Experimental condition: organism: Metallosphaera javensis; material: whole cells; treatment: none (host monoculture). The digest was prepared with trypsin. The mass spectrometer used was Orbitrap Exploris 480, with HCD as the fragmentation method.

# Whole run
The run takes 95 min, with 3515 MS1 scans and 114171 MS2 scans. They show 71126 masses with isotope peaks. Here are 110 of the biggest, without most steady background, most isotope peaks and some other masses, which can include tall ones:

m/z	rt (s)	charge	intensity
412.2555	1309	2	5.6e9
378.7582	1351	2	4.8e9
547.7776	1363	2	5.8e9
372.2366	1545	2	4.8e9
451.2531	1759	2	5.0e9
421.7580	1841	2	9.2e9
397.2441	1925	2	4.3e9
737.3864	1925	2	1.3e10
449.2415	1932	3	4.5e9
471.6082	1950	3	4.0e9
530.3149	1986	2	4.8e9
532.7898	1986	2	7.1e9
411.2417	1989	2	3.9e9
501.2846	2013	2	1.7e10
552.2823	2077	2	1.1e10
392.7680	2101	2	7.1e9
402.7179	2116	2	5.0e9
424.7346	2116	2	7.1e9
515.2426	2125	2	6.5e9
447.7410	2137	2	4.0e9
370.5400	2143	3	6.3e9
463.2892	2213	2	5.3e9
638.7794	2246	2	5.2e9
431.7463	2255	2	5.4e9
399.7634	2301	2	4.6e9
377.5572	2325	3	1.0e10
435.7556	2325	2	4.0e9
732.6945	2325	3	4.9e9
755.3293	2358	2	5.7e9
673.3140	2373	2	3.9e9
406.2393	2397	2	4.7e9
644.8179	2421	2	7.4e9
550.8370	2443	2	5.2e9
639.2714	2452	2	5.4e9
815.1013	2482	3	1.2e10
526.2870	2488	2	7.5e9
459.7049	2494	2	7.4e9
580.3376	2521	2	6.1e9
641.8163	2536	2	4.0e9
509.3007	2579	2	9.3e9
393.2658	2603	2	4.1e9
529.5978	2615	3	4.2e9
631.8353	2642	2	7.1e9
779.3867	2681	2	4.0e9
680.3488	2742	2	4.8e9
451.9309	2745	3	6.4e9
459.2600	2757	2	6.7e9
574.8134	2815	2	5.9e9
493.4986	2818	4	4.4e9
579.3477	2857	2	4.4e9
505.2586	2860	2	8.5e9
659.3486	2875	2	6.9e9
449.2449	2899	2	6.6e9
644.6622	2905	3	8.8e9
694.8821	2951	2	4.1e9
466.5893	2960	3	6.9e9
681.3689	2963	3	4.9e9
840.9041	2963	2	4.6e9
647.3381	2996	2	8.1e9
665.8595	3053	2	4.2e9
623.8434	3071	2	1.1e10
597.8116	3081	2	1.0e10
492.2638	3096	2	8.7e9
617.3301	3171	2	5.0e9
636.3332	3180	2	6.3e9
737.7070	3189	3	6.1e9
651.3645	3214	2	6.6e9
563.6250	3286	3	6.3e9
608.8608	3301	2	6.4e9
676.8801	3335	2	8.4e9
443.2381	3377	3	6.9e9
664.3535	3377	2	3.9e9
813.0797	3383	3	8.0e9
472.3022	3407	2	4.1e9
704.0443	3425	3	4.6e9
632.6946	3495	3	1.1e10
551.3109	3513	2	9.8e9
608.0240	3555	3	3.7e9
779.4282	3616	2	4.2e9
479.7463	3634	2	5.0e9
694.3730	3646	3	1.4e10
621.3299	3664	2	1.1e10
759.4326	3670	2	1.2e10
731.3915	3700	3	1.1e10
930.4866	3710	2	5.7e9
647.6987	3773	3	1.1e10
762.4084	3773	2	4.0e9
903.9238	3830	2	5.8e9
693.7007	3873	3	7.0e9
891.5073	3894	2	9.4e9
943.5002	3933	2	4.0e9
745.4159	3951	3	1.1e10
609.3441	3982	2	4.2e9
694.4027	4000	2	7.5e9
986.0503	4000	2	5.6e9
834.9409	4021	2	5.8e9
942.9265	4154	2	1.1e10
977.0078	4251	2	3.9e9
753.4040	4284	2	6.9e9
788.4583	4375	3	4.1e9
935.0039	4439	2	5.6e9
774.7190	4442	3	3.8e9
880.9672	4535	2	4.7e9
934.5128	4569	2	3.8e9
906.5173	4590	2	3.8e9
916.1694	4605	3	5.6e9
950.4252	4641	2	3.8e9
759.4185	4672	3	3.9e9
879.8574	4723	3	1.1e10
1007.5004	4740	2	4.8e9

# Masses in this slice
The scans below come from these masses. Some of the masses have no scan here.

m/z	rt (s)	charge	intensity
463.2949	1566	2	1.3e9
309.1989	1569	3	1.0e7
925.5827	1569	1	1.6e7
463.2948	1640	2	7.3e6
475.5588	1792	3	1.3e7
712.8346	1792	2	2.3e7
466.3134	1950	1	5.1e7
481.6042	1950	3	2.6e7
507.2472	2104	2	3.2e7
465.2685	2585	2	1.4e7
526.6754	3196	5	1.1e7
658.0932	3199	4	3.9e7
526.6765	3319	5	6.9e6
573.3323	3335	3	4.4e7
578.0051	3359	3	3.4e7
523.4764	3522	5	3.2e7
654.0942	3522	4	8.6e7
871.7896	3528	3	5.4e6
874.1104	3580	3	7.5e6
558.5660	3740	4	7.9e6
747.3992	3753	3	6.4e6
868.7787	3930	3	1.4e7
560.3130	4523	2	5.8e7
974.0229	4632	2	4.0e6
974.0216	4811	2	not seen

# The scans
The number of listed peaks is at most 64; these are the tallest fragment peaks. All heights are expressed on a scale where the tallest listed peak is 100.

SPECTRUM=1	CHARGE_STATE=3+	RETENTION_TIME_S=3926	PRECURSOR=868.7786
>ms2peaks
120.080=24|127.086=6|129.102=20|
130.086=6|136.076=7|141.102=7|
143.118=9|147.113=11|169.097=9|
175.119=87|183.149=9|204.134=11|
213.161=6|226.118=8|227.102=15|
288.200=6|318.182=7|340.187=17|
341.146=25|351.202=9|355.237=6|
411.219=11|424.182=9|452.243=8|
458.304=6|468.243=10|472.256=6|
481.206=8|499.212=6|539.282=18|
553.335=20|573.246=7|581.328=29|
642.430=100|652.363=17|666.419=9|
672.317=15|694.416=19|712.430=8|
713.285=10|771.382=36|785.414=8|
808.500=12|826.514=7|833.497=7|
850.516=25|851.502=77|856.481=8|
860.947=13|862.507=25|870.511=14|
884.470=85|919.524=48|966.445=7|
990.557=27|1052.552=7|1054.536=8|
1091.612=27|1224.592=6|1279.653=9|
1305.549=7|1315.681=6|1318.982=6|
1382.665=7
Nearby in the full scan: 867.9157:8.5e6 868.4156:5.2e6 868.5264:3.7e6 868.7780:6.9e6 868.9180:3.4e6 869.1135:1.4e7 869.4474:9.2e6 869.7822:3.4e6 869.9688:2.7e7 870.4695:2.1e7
What each peak is: y1 +K (147.113), y2 +G (204.134), y3 +F (351.202), y4 +T (452.243), y5 +S (539.282), y6 +L (652.363), y8 +PI (862.507), y9 +G (919.524), y10 +A (990.557), y11 +T (1091.612), y13 +GM (1279.653), y18^2 (860.947), b5 (573.246), b6 +V (672.317), b7 +V (771.382), b8 +I (884.470), b10 +PA (1052.552), b12 +GD (1224.592), b14 +TG (1382.665), y1-18 (129.102), y1-17 (130.086), internal-PAG (226.118), internal-PAGD (341.146), internal-PAGDTG (499.212), F immonium (120.080)
First choice: KADEEVVIPAGDTGMTAGPILSTFGK (prob. 0.99)

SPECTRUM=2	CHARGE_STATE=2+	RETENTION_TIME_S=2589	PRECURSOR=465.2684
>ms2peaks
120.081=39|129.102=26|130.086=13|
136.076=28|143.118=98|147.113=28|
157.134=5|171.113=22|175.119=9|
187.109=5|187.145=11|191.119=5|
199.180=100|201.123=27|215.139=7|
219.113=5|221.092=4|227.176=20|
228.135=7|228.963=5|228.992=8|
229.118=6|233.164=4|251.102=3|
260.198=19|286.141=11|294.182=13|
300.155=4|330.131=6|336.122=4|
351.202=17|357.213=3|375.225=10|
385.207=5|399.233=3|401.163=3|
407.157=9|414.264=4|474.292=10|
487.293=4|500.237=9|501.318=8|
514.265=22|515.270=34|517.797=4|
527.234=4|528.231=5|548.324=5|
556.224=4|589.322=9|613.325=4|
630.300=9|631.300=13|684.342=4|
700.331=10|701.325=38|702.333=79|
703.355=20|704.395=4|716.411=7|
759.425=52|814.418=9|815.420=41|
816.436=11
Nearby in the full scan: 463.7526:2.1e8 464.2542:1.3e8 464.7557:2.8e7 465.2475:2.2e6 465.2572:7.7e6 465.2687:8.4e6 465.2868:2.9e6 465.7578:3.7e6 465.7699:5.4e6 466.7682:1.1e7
What each peak is: y1 +K (147.113), y2 +L (260.198), y3 +D (375.225), y4 +V (474.292), y5 +D (589.322), y7 +GL (759.425), b2 +AV (171.113), b3 +G (228.135), y1-18 (129.102), y1-17 (130.086), y3-18 (357.213), a2 (143.118), internal-GLD (286.141), internal-DVD (330.131), internal-VGLD (385.207)
First choice: AVGLDVDLK (prob. 0.98)

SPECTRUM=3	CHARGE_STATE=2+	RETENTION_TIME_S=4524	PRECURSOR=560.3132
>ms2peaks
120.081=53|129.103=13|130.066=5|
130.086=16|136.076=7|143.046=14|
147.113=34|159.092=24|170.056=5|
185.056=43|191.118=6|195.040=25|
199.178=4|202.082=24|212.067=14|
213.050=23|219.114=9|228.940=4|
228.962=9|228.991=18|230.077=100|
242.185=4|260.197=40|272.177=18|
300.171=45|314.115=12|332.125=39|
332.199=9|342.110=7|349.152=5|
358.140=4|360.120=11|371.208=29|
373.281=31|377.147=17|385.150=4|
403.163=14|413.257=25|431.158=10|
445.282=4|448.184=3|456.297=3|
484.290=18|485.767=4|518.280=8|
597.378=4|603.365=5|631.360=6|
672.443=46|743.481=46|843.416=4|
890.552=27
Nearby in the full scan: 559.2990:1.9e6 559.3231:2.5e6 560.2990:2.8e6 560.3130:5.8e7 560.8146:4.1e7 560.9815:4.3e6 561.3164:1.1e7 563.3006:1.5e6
What each peak is: y1 +K (147.113), y2 +L (260.197), y3 +L (373.281), y5 +LW (672.443), y6 +A (743.481), y7 +F (890.552), b2 +DN (230.077), b3 +F (377.147), b4 +A (448.184), y1-18 (129.103), y1-17 (130.086), y2-18 (242.185), b2-18 (212.067), b2-17 (213.050), b3-17 (360.120), b4-17 (431.158), a2 (202.082), a3 (349.152), internal-FA-28 (191.118), internal-FA (219.114), internal-LW-28 (272.177), internal-LW (300.171), internal-FAL (332.199), internal-ALW (371.208), internal-LWL (413.257), internal-ALWL (484.290), internal-FALW (518.280), F immonium (120.081), W immonium (159.092)
First choice: DNFALWLLK (prob. 0.99)

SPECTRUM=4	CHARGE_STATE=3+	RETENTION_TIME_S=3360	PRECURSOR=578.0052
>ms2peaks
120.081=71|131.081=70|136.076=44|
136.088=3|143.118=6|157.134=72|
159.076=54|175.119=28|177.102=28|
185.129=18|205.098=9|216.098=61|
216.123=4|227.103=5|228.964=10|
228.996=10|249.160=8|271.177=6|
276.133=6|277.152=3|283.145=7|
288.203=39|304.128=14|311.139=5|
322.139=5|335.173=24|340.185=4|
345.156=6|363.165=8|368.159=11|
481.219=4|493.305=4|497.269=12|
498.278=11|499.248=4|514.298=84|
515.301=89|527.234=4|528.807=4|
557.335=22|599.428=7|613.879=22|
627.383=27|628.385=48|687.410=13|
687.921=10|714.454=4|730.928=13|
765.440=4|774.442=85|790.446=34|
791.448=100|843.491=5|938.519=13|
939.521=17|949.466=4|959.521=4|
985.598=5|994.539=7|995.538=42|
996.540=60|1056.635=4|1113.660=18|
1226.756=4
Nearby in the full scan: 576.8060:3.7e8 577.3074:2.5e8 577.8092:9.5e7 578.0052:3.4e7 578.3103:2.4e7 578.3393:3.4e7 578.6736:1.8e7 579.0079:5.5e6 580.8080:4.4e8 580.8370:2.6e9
What each peak is: y1 +R (175.119), y2 +I (288.203), y5 +LVV (599.428), y6 +D (714.454), y7 +E (843.491), y8 +K(+14.02) (985.598), y8^2 (493.305), y9 +A (1056.635), y10 +G (1113.660), y10^2 (557.335), y11 +I (1226.756), y11^2 (613.879), y12^2 +F (687.410), y13^2 +S (730.928), y14^2 +S (774.442), b2 +AI (185.129), y2-17 (271.177), y14-18^2 (765.440), a2 (157.134), internal-SSF-18 (304.128), internal-SSF (322.139), F immonium (120.081)
First choice: AISSFIGAK(+14.02)EDLVVIR (prob. 0.90)

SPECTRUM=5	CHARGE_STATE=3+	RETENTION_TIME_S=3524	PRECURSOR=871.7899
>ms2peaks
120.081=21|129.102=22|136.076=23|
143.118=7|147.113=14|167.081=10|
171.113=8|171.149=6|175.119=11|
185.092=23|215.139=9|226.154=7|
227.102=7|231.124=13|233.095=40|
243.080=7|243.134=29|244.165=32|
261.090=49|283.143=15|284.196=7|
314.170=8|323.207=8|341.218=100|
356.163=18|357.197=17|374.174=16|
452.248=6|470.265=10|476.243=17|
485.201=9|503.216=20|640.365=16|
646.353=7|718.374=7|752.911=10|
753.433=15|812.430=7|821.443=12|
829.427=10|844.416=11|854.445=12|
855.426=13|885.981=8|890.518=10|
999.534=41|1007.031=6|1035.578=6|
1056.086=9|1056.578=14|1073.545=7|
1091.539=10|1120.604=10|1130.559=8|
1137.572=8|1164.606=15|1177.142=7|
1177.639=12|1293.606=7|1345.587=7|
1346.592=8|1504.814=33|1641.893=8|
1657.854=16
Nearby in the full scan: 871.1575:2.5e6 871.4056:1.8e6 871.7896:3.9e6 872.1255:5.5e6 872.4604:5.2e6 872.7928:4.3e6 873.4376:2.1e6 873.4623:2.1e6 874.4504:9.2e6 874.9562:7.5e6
What each peak is: y1 +K (147.113), y2 +P (244.165), y3 +P (341.218), y3^2 (171.113), y4 +E (470.265), y6 +GI (640.365), y13 (1504.814), y13^2 (752.911), y14^2 +H (821.443), y17^2 +PMK (999.534), y18^2 +L (1056.086), y19^2 +E (1120.604), y20^2 +I (1177.142), b2 +EM (261.090), b3 +I (374.174), b4 +E (503.216), y1-18 (129.102), y2-18 (226.154), y3-18 (323.207), y4-18 (452.248), y14-18^2 (812.430), b2-18 (243.080), b3-18 (356.163), b9-18 (1091.539), a2 (233.095), internal-IE-28 (215.139), internal-PE (227.102), internal-IE (243.134), internal-LGI (284.196), internal-PMK (357.197), F immonium (120.081), y20^2 M+1 (1177.639)
First choice: EMIELPMKHPELFQHLGIEPPK (prob. 0.99)

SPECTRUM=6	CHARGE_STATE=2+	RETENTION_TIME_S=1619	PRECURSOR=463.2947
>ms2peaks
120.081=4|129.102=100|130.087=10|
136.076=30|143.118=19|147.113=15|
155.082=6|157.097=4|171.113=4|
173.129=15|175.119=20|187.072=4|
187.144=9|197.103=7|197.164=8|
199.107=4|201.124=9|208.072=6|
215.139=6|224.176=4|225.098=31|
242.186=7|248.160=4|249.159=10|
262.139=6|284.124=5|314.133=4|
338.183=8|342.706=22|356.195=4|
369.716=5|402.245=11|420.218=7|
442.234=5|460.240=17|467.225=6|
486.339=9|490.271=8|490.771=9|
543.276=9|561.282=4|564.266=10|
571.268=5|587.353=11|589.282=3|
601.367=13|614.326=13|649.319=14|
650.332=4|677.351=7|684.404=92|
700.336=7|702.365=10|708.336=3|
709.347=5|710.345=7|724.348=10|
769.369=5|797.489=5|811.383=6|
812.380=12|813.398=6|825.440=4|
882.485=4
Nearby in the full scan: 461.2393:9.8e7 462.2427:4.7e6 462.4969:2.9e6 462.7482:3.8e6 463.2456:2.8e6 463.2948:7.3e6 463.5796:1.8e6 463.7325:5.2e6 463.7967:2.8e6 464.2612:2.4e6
What each peak is: y1 +R (175.119), y5 (587.353), y6 +P (684.404), y6^2 (342.706), y7 +I (797.489), b2 +KI (242.186), b2-18 (224.176), internal-PGE (284.124)
First choice: KIPGEIIR (prob. 0.99)

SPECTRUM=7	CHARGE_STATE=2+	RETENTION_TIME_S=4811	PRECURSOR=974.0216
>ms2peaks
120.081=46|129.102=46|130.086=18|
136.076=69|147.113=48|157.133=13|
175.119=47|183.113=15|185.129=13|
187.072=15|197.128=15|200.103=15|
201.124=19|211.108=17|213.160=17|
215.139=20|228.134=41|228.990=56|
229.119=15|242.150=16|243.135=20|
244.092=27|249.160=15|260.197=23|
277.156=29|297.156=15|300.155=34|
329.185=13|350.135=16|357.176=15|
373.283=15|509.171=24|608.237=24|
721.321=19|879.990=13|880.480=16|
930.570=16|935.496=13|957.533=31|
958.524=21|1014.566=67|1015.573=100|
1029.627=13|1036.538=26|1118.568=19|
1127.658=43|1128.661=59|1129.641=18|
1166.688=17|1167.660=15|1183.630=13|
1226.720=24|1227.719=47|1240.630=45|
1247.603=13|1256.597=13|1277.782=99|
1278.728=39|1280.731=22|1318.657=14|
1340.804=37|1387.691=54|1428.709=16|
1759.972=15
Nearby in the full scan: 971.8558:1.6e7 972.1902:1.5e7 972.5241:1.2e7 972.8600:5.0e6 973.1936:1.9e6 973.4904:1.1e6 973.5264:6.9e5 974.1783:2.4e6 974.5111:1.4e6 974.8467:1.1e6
What each peak is: y1 +R (175.119), y11 (957.533), y12 +G (1014.566), y13 +I (1127.658), y14 +V (1226.720), b4 (509.171), b5 +V (608.237), b6 +I (721.321), F immonium (120.081), y13 M+1 (1128.661)
First choice: MDFDVIVIGGGVAGVSAALR (prob. 0.90)

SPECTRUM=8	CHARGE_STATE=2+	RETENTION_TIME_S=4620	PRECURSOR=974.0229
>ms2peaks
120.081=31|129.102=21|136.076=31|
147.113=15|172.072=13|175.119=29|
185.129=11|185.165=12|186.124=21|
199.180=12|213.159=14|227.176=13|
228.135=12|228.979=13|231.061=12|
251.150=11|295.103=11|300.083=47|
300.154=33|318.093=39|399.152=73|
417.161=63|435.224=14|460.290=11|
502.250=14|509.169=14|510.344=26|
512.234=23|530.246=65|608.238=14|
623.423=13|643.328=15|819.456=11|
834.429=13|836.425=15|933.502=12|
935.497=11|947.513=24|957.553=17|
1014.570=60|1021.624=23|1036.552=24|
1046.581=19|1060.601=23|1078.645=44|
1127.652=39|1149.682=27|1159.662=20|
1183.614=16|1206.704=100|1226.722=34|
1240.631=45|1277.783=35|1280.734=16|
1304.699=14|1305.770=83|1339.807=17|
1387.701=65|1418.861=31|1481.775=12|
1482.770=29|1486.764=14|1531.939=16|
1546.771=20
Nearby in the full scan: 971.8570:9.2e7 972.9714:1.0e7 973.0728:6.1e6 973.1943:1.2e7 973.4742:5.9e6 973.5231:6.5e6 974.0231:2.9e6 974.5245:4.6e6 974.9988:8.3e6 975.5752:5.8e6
Same precursor as scan 7, but 3 min earlier. Recurring here: that scan's b4, b5, y1, y11, y12, y13 and y14.
What each peak is: y1 +R (175.119), y11 (957.553), y12 +G (1014.570), y13 +I (1127.652), y14 +V (1226.722), y15 +I (1339.807), b4 (509.169), b5 +V (608.238), F immonium (120.081)
First choice: MDFDVIVIGGGVAGVSAALR (prob. 0.90)
Likely co-fragmented peptide: DDSVLIVGAGPMGLLHLLK, 2+, precursor 974.55. Ions: y1 (147.113), b2 (231.061), b3 (318.093), b4 (417.161), y4 (510.344), b5 (530.246), y5 (623.423), b6 (643.328), y9 (1021.624), y10 (1078.645), y11 (1149.682), y12 (1206.704), y13 (1305.770), y14 (1418.861), y15 (1531.939)

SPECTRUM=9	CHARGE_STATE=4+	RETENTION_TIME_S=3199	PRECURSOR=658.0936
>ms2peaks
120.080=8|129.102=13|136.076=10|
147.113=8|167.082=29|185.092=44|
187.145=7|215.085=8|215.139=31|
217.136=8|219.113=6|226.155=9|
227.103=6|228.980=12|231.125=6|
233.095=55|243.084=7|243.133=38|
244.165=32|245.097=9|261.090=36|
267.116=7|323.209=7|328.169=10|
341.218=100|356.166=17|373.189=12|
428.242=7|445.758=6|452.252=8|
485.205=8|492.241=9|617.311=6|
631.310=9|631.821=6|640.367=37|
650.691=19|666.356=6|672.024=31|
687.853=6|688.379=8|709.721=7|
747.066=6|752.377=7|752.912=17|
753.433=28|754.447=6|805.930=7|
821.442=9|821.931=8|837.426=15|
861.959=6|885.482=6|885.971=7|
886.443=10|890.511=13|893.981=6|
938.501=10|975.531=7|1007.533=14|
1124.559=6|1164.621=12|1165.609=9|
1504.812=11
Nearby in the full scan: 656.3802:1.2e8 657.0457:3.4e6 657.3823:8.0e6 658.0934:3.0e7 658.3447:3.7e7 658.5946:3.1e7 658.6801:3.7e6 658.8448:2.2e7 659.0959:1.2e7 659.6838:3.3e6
Relative to scan 5, this peptide measures about 16.00 Da heavier. The peaks in common include that scan's b2, y1, y2, y3, y6, y13, y13^2 and y14^2. Moved by the same mass, divided by the ion's charge: scan 5's y17^2 to 1007.533.
What each peak is: y1 +K (147.113), y2 +P (244.165), y3 +P (341.218), y6 +GIE (640.367), y8 +HL (890.511), y8^2 (445.758), y13 (1504.812), y13^2 (752.912), y14^2 +H (821.442), y15^2 +K (885.482), y17^2 +PM(+15.99) (1007.533), y17^3 (672.024), y18^3 +L (709.721), b2 +EM (261.090), y1-18 (129.102), y2-18 (226.155), y3-18 (323.209), y4-18 (452.252), y17-64^2 (975.531), b3-18 (356.166), b4-18 (485.205), a2 (233.095), internal-IE-28 (215.139), internal-PE (227.103), internal-IE (243.133), internal-PM(+15.99) (245.097), internal-PM(+15.99)K (373.189), internal-PELFQH (752.377), F immonium (120.080)
First choice: EMIELPM(+15.99)KHPELFQHLGIEPPK (prob. 0.99)

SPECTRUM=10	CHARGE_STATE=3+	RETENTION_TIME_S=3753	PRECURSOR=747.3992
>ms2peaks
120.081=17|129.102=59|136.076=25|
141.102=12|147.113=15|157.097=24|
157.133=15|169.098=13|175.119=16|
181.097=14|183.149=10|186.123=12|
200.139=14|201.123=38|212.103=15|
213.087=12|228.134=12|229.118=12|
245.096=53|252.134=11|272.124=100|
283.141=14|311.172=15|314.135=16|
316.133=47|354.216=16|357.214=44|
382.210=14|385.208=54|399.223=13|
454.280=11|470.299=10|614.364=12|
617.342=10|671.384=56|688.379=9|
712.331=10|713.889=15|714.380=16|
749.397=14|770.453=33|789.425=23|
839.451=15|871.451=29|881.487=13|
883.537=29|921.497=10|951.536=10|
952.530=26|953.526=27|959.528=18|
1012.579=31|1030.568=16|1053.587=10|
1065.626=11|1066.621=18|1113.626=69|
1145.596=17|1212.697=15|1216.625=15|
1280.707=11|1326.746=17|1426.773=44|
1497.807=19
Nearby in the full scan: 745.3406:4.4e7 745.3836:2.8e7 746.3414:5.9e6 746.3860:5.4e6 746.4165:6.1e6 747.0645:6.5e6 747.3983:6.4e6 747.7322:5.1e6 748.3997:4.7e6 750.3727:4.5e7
What each peak is: y1 +K (147.113), y4 +HAV (454.280), y5 +Y (617.342), y6 +A (688.379), y7 +T (789.425), y9 +GI (959.528), y10 +A (1030.568), y11 +D (1145.596), y12 +A (1216.625), y14 +PL (1426.773), y14^2 (713.889), y15 +A (1497.807), b4 (399.223), y1-18 (129.102), Y immonium (136.076)
First choice: GIDIIPMAPLADAGITAYHAVK selected as M+3 (prob. 0.90)

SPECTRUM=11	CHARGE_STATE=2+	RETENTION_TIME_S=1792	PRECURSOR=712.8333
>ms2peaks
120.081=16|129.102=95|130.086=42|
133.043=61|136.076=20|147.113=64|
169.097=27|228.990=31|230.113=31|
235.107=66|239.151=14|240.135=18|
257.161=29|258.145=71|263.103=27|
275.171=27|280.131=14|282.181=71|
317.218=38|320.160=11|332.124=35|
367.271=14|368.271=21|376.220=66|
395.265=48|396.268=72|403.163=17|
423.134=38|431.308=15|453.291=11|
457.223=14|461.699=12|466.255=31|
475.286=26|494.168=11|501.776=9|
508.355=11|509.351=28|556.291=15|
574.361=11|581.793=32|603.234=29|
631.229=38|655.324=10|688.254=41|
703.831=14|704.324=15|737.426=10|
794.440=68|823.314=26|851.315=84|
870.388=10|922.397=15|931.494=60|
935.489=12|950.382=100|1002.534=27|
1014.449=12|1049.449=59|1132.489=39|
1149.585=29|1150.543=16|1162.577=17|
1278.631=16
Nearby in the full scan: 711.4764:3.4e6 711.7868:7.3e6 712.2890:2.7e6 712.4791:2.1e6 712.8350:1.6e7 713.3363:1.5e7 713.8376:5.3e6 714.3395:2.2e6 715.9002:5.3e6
What each peak is: y1 +K (147.113), y2 +Q (275.171), y3 +T (376.220), y4 +V (475.286), y5 +V (574.361), y6 +Y (737.426), y7 +G (794.440), y8 +H (931.494), y8^2 (466.255), y9 +A (1002.534), y9^2 (501.776), y10 +C(+57.02) (1162.577), y10^2 (581.793), y11^2 +F (655.324), b2 +DF (263.103), b3 +C(+57.02) (423.134), b4 +A (494.168), b5 +H (631.229), b6 +G (688.254), b7 +Y (851.315), b8 +V (950.382), b9 +V (1049.449), y1-18 (129.102), y1-17 (130.086), y2-18 (257.161), y2-17 (258.145), b10-18 (1132.489), a2 (235.107), a5 (603.234), prec-18^2 (703.831), prec-17^2 (704.324), internal-TQ (230.113), internal-GYV (320.160), internal-HGYV (457.223), F immonium (120.081), C(cam) immonium (133.043), Y immonium (136.076)
First choice: DFC(+57.02)AHGYVVTQK (prob. 0.99)

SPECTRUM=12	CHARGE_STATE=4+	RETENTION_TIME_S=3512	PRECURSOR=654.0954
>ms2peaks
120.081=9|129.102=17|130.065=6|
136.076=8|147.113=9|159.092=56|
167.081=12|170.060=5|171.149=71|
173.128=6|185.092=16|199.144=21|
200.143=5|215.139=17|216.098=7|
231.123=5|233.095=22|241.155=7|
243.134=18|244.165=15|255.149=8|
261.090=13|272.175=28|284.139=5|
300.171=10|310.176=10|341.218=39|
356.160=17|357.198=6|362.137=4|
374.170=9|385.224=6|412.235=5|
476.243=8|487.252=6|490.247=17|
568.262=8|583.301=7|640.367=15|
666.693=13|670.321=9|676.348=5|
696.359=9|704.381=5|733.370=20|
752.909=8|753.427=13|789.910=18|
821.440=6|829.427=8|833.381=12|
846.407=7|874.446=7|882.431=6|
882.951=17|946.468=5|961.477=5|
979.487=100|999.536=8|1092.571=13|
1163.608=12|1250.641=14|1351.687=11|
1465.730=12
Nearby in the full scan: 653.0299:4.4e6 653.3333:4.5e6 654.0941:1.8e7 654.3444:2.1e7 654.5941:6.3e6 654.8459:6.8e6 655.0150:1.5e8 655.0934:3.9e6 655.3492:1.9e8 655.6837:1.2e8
The same neutral mass as scan 5, in a different charge state and at about the same time. Recurring here: scan 5's b3, y1, y2, y3, y6, y13^2, y14^2 and y17^2.
What each peak is: y1 +K (147.113), y2 +P (244.165), y3 +P (341.218), y6 +GIE (640.367), y12^2 (704.381), y13^2 +P (752.909), y14^2 +H (821.440), y17^2 +PMK (999.536), y17^3 (666.693), b2 +EM (261.090), b3 +I (374.170), y1-18 (129.102), b3-18 (356.160), a2 (233.095), internal-PMK (357.198), internal-PELF (487.252), F immonium (120.081)
First choice: EMIELPMKHPELFQHLGIEPPK (prob. 0.90)

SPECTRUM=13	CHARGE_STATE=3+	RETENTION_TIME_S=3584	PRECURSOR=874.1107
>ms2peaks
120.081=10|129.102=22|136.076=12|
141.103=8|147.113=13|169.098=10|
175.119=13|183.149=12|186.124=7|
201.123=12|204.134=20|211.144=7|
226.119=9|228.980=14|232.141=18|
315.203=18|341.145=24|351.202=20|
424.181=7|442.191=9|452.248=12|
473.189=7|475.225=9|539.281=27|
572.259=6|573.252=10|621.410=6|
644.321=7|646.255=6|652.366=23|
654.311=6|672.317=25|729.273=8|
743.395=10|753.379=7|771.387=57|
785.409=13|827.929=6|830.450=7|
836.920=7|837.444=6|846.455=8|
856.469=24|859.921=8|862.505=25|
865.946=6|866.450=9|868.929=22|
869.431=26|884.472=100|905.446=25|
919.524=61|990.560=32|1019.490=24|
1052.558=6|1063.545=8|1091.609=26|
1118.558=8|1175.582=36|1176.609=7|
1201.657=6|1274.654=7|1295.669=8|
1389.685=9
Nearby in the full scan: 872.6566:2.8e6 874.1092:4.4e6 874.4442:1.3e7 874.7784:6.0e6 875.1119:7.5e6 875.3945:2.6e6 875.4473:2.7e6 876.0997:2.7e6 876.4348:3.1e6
Relative to scan 1, the neutral mass is about 16.00 Da heavier. Shared peaks include scan 1's y3, y4, y5, y6, y8, y9, y10 and y11. Moved by the same mass, divided by the ion's charge: scan 1's y13 to 1295.669, y18^2 to 868.929.
What each peak is: y1 +K (147.113), y2 +G (204.134), y3 +F (351.202), y4 +T (452.248), y5 +S (539.281), y6 +L (652.366), y8 +PI (862.505), y9 +G (919.524), y10 +A (990.560), y11 +T (1091.609), y13 +GM(+15.99) (1295.669), y18^2 (868.929), b5 (573.252), b6 +V (672.317), b7 +V (771.387), b8 +I (884.472), b10 +PA (1052.558), y1-18 (129.102), y2-18 (186.124), y18-18^2 (859.921), b6-18 (654.311), b7-18 (753.379), a6 (644.321), a7 (743.395), internal-PA-28 (141.103), internal-PA (169.098), internal-IP-28 (183.149), internal-LS (201.123), internal-IP (211.144), internal-PAG (226.119), internal-PAGD (341.145), internal-PAGDT (442.191), internal-DEEV (473.189), F immonium (120.081), y18^2 M+1 (869.431)
First choice: KADEEVVIPAGDTGM(+15.99)TAGPILSTFGK (prob. 0.99)

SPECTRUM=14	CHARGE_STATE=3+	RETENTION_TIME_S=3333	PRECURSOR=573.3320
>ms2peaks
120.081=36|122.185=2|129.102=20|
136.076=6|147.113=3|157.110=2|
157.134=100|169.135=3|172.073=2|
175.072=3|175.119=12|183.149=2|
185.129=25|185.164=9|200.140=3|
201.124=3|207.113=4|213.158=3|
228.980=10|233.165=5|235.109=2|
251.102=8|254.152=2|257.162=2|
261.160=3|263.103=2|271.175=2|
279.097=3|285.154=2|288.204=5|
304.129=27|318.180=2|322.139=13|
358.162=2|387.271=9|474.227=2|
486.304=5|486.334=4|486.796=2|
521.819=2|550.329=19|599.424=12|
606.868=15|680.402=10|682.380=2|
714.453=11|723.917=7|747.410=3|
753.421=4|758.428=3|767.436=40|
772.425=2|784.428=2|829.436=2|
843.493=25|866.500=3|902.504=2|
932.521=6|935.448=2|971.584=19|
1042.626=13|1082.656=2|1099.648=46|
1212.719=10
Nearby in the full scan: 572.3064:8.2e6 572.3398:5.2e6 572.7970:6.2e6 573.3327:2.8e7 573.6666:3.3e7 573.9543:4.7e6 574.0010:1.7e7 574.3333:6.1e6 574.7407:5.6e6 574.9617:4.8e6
Relative to scan 4, this peptide measures about 14.02 Da lighter. Shared peaks include that scan's b2, y1, y2, y5, y6 and y7. Shifted by that mass, divided by the ion's charge: scan 4's y8 to 971.584, y8^2 to 486.304, y9 to 1042.626, y10 to 1099.648, y10^2 to 550.329.
What each peak is: y1 +R (175.119), y2 +I (288.204), y3 +V (387.271), y4 +V (486.334), y5 +L (599.424), y6 +D (714.453), y7 +E (843.493), y8 +K (971.584), y8^2 (486.304), y9 +A (1042.626), y9^2 (521.819), y10 +G (1099.648), y10^2 (550.329), y11 +I (1212.719), y11^2 (606.868), y12^2 +F (680.402), y13^2 +S (723.917), y14^2 +S (767.436), b2 +AI (185.129), b8 (747.410), y1-18 (157.110), y2-17 (271.175), y14-18^2 (758.428), b3-18 (254.152), a2 (157.134), internal-SS (175.072), internal-LV-28 (185.164), internal-AK (200.140), internal-IS (201.124), internal-SF-28 (207.113), internal-LV (213.158), internal-FI-28 (233.165), internal-SF (235.109), internal-GAK (257.162), internal-FI (261.160), internal-SSF-18 (304.129), internal-FIG (318.180), internal-SSF (322.139), internal-EDL (358.162), F immonium (120.081)
First choice: AISSFIGAKEDLVVIR (prob. 0.99)

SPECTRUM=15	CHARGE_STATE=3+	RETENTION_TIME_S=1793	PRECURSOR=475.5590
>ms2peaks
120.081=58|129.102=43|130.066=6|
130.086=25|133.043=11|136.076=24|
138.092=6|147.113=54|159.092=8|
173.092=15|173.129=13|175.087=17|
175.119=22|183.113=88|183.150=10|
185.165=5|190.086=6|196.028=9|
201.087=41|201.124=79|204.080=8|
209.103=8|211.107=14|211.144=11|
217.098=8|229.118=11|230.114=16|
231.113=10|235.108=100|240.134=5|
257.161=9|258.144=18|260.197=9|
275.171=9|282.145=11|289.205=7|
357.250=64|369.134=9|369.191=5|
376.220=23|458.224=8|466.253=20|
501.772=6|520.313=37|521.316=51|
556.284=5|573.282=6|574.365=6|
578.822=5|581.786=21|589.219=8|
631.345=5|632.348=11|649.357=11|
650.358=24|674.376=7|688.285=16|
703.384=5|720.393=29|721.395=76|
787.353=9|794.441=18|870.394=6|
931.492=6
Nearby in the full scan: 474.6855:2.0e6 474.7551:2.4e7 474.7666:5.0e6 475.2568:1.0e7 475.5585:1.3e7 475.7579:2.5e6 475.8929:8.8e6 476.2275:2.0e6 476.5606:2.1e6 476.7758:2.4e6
Same neutral mass as scan 11, at another charge and at about the same time. Shared peaks include that scan's y1, y2, y3, y7, y8, y8^2, y9^2 and y10^2.
What each peak is: y1 +K (147.113), y2 +Q (275.171), y2^2 (138.092), y3 +T (376.220), y7 (794.441), y8 +H (931.492), y8^2 (466.253), y9^2 +A (501.772), y10^2 +C(+57.02) (581.786), y1-18 (129.102), y1-17 (130.086), y2-18 (257.161), y2-17 (258.144), y6-17 (720.393), a2 (235.108), internal-C(+57.02)AH (369.134), F immonium (120.081), C(cam) immonium (133.043), Y immonium (136.076)
First choice: DFC(+57.02)AHGYVVTQK (prob. 0.99)

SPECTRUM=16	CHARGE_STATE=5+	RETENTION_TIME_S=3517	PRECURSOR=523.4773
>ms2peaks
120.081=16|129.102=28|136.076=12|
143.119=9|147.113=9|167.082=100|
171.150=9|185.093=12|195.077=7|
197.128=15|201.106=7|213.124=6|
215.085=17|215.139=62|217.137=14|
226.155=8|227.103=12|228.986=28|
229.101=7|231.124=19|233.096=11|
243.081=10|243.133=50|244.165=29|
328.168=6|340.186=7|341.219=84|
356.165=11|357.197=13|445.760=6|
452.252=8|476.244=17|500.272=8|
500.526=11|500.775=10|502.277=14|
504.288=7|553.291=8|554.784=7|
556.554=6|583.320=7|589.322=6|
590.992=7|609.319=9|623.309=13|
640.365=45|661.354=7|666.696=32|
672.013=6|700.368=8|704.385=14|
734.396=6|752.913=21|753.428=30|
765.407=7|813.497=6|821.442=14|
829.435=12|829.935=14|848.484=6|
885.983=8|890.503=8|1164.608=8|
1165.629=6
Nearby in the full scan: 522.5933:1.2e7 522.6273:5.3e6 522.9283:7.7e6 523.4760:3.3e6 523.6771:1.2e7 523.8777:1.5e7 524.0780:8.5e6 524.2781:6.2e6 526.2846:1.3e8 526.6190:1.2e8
Same neutral mass as scan 5, in a different charge state and at about the same time. Recurring here: that scan's y1, y2, y3, y6, y13^2 and y14^2.
What each peak is: y1 +K (147.113), y2 +P (244.165), y3 +P (341.219), y6 +GIE (640.365), y8 +HL (890.503), y8^2 (445.760), y10 +FQ (1165.629), y10^2 (583.320), y12^2 +EL (704.385), y13^2 +P (752.913), y13^3 (502.277), y14^2 +H (821.442), y17^3 +PMK (666.696), y1-18 (129.102), y2-18 (226.155), y4-18 (452.252), y9-18^2 (500.775), b2-18 (243.081), b3-18 (356.165), a2 (233.096), internal-ELP (340.186), internal-PMK (357.197), F immonium (120.081)
First choice: EMIELPMKHPELFQHLGIEPPK (prob. 0.90)

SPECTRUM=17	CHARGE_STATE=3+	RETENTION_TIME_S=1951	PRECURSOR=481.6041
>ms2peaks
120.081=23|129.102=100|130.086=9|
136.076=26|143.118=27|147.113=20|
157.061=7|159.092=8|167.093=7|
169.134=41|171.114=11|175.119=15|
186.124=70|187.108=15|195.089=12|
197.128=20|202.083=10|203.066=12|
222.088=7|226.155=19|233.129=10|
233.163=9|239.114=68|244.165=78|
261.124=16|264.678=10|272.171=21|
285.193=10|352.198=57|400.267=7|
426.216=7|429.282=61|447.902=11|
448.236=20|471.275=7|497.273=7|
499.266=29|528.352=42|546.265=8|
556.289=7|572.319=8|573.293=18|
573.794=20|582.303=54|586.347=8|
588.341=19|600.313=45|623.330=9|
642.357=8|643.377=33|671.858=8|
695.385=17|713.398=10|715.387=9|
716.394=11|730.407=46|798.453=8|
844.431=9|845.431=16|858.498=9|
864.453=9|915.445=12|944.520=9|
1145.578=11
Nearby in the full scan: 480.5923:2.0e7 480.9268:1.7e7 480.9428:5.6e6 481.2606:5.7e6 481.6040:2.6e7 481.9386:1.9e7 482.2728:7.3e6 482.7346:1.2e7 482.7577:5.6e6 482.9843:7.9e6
What each peak is: y1 +K (147.113), y2 +P (244.165), y4 +GK (429.282), y5 +V (528.352), y5^2 (264.678), y6 +D (643.377), y7 +S (730.407), b2 +TH (239.114), b3 +L (352.198), b4 +F (499.266), b5 +T (600.313), b6 +L (713.398), y1-18 (129.102), y1-17 (130.086), y2-18 (226.155), b5-18 (582.303), b6-18 (695.385), a4 (471.275), a5 (572.319), internal-GK (186.124), internal-SD (203.066), internal-VGK (285.193), F immonium (120.081)
First choice: THLFTLSDVGKPK (prob. 0.99)

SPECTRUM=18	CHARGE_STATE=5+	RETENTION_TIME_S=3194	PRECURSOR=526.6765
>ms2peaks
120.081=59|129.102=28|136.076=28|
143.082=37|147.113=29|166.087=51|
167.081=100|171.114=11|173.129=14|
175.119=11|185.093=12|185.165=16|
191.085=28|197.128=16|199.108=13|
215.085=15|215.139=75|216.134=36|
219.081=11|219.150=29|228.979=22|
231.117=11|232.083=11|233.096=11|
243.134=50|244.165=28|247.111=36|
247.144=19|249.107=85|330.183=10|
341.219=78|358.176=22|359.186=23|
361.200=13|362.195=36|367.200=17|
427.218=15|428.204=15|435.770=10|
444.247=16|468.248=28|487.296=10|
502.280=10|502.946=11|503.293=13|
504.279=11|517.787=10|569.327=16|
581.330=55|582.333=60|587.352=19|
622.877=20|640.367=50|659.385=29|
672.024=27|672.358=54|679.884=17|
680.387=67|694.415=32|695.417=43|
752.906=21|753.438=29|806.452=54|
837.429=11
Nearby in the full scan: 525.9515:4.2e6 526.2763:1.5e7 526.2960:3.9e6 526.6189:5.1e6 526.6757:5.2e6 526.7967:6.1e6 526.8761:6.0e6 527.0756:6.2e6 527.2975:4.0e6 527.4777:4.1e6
The same neutral mass as scan 9, in a different charge state and at about the same time. Recurring here: that scan's y1, y2, y3, y6, y13^2 and y17^3.
What each peak is: y1 +K (147.113), y2 +P (244.165), y3 +P (341.219), y3^2 (171.114), y6 +GIE (640.367), y13^2 (752.906), y13^3 (502.280), y17^3 (672.024), y1-18 (129.102), a2 (233.096), F immonium (120.081), y17^3 M+1 (672.358)
First choice: EMIELPM(+15.99)KHPELFQHLGIEPPK (prob. 0.60); EM(+15.99)IELPMKHPELFQHLGIEPPK (prob. 0.30)
Localization is not certain.

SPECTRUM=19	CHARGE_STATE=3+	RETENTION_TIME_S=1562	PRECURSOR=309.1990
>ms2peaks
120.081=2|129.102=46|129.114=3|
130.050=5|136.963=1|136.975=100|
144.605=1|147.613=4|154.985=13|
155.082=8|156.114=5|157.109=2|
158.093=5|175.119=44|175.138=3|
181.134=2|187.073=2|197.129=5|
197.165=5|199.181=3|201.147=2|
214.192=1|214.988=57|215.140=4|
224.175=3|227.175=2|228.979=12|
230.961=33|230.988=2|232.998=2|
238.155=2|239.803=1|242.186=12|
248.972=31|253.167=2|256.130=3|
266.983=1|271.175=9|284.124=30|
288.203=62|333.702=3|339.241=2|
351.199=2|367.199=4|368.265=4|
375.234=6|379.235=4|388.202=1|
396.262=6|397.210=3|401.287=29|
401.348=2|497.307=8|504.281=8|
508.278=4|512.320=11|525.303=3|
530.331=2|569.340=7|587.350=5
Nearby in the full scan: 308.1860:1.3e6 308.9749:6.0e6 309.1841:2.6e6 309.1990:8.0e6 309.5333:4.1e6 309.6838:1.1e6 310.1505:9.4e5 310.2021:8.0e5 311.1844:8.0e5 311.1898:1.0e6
Same neutral mass as scan 6, at another charge. The peaks in common include scan 6's b2, y1 and y5.
What each peak is: y1 +R (175.119), y2 +I (288.203), y2^2 (144.605), y3 +I (401.287), y3^2 (201.147), y4 +E (530.331), y5 +G (587.350), b2 +KI (242.186), b3 +P (339.241), b4 +G (396.262), b5 +E (525.303), y1-18 (157.109), y1-17 (158.093), y2-17 (271.175), y4-18 (512.320), y5-18 (569.340), y6-18^2 (333.702), b2-18 (224.175), b4-17 (379.235), b5-17 (508.278), a2 (214.192), a4 (368.265), a5 (497.307), internal-PGE (284.124), internal-IPGE (397.210), R immonium (129.114)
First choice: KIPGEIIR (prob. 0.99)

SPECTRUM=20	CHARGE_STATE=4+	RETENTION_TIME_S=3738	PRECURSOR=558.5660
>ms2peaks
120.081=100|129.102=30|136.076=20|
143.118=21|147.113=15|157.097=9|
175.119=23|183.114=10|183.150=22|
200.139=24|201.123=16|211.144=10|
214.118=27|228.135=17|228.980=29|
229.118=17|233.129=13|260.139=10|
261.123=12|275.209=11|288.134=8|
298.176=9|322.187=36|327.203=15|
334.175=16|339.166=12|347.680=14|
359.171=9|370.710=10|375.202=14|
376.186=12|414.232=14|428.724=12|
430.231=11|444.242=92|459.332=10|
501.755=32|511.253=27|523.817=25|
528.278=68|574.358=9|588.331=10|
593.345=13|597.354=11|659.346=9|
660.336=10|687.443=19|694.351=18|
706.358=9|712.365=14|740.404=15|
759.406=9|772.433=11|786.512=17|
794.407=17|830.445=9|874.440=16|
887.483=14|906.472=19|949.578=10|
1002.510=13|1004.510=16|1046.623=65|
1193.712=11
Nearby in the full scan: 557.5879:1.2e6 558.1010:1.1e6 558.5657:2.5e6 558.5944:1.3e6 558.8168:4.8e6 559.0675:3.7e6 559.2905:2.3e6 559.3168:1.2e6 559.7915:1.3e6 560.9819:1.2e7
What each peak is: y1 +K (147.113), y2 +K (275.209), y4 +AI (459.332), y5 +D (574.358), y6 +L (687.443), y7 +V (786.512), y8 +Y (949.578), y9 +P (1046.623), y9^2 (523.817), y10 +F (1193.712), y10^2 (597.354), b2 +KA (200.139), b4 +AE(+14.02) (414.232), b5 +N (528.278), b7 +PS (712.365), y1-18 (129.102), b2-17 (183.114), b5-17 (511.253), b7-18 (694.351), b7-18^2 (347.680), b8-17 (794.407), internal-LD-28 (201.123), internal-VN (214.118), internal-NL (228.135), internal-LD (229.118), internal-PY-28 (233.129), internal-PY (261.123), internal-VNL (327.203), internal-NLF (375.202), internal-PYVLDA (659.346), F immonium (120.081), Y immonium (136.076)
First choice: KAAE(+14.02)NPSVNLFPYVLDAIKK (prob. 0.45); K(+14.02)AAENPSVNLFPYVLDAIKK (prob. 0.40)
Localization is not certain.

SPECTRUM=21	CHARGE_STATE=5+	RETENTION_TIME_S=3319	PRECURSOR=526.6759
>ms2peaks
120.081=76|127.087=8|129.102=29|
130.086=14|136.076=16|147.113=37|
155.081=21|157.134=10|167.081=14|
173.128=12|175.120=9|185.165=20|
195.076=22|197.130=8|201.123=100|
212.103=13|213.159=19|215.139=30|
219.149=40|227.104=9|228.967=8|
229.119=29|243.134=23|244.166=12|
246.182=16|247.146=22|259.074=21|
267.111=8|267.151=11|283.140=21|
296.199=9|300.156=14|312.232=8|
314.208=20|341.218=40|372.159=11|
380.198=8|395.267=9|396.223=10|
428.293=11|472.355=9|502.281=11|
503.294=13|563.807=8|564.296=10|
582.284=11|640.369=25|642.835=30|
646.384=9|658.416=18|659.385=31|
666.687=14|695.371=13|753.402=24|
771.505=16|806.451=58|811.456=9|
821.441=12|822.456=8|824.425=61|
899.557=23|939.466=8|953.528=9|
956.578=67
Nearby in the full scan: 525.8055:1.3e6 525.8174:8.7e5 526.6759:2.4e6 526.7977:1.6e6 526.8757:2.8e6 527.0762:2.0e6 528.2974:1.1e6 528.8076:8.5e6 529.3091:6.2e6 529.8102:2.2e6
Same neutral mass as scan 9, at another charge, but 2 min later. A modification may sit on another residue here, which would move the fragments between the two sites. Recurring here: scan 9's y1, y2, y3, y6 and y14^2.
What each peak is: y1 +K (147.113), y2 +P (244.166), y3 +P (341.218), y6 +GIE (640.369), y13^3 (502.281), y14^2 +H (821.441), y17^3 +PMK (666.687), y1-18 (129.102), y1-17 (130.086), b2-18 (259.074), b3-18 (372.159), internal-GIE (300.156), F immonium (120.081)
First choice: EM(+15.99)IELPMKHPELFQHLGIEPPK (prob. 0.90)

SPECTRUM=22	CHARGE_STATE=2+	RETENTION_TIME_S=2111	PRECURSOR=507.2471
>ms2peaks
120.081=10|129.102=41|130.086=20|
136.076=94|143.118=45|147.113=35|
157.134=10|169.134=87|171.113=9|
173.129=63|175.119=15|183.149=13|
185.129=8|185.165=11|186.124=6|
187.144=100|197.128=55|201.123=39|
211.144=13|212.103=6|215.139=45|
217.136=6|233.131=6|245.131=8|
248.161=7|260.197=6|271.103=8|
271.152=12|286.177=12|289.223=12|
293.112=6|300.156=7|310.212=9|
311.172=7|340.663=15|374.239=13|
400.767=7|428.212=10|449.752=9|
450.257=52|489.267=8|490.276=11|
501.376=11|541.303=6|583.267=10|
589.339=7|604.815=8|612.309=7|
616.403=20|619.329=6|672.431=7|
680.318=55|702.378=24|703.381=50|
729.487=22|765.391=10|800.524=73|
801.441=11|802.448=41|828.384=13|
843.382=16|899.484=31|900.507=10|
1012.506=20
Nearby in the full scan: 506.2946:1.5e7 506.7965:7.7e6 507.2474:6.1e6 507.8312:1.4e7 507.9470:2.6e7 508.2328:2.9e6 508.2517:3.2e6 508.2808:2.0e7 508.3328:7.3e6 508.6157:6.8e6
What each peak is: y1 +R (175.119), y4 +NMY (583.267), y5 +P (680.318), y5^2 (340.663), y6 +Y (843.382), b2 +GI (171.113), a2 (143.118), Y immonium (136.076)
First choice: GIYPNMYR (prob. 0.95)
Likely co-fragmented peptide: IPVNVDGGLK, 2+, precursor 506.29. Ions: y1 (147.113), b2 (211.144), y2 (260.197), b3 (310.212), y4 (374.239), y5 (489.267), y7 (702.378)

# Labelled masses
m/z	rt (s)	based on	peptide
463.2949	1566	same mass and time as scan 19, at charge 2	KIPGEIIR
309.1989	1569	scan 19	KIPGEIIR
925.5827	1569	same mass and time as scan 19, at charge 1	KIPGEIIR
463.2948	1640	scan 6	KIPGEIIR
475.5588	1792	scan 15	DFC(+57.02)AHGYVVTQK
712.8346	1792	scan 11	DFC(+57.02)AHGYVVTQK
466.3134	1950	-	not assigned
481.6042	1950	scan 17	THLFTLSDVGKPK
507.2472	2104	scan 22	GIYPNMYR
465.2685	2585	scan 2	AVGLDVDLK
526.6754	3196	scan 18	EMIELPM(+15.99)KHPELFQHLGIEPPK (site uncertain)
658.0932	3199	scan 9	EMIELPM(+15.99)KHPELFQHLGIEPPK
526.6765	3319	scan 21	EM(+15.99)IELPMKHPELFQHLGIEPPK
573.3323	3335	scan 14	AISSFIGAKEDLVVIR
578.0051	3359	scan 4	AISSFIGAK(+14.02)EDLVVIR
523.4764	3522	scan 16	EMIELPMKHPELFQHLGIEPPK
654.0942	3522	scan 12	EMIELPMKHPELFQHLGIEPPK
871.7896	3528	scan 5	EMIELPMKHPELFQHLGIEPPK
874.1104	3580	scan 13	KADEEVVIPAGDTGM(+15.99)TAGPILSTFGK
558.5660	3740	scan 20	KAAE(+14.02)NPSVNLFPYVLDAIKK (site uncertain)
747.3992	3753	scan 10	GIDIIPMAPLADAGITAYHAVK selected as M+3
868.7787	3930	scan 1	KADEEVVIPAGDTGMTAGPILSTFGK
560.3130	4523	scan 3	DNFALWLLK
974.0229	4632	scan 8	MDFDVIVIGGGVAGVSAALR
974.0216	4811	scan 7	MDFDVIVIGGGVAGVSAALR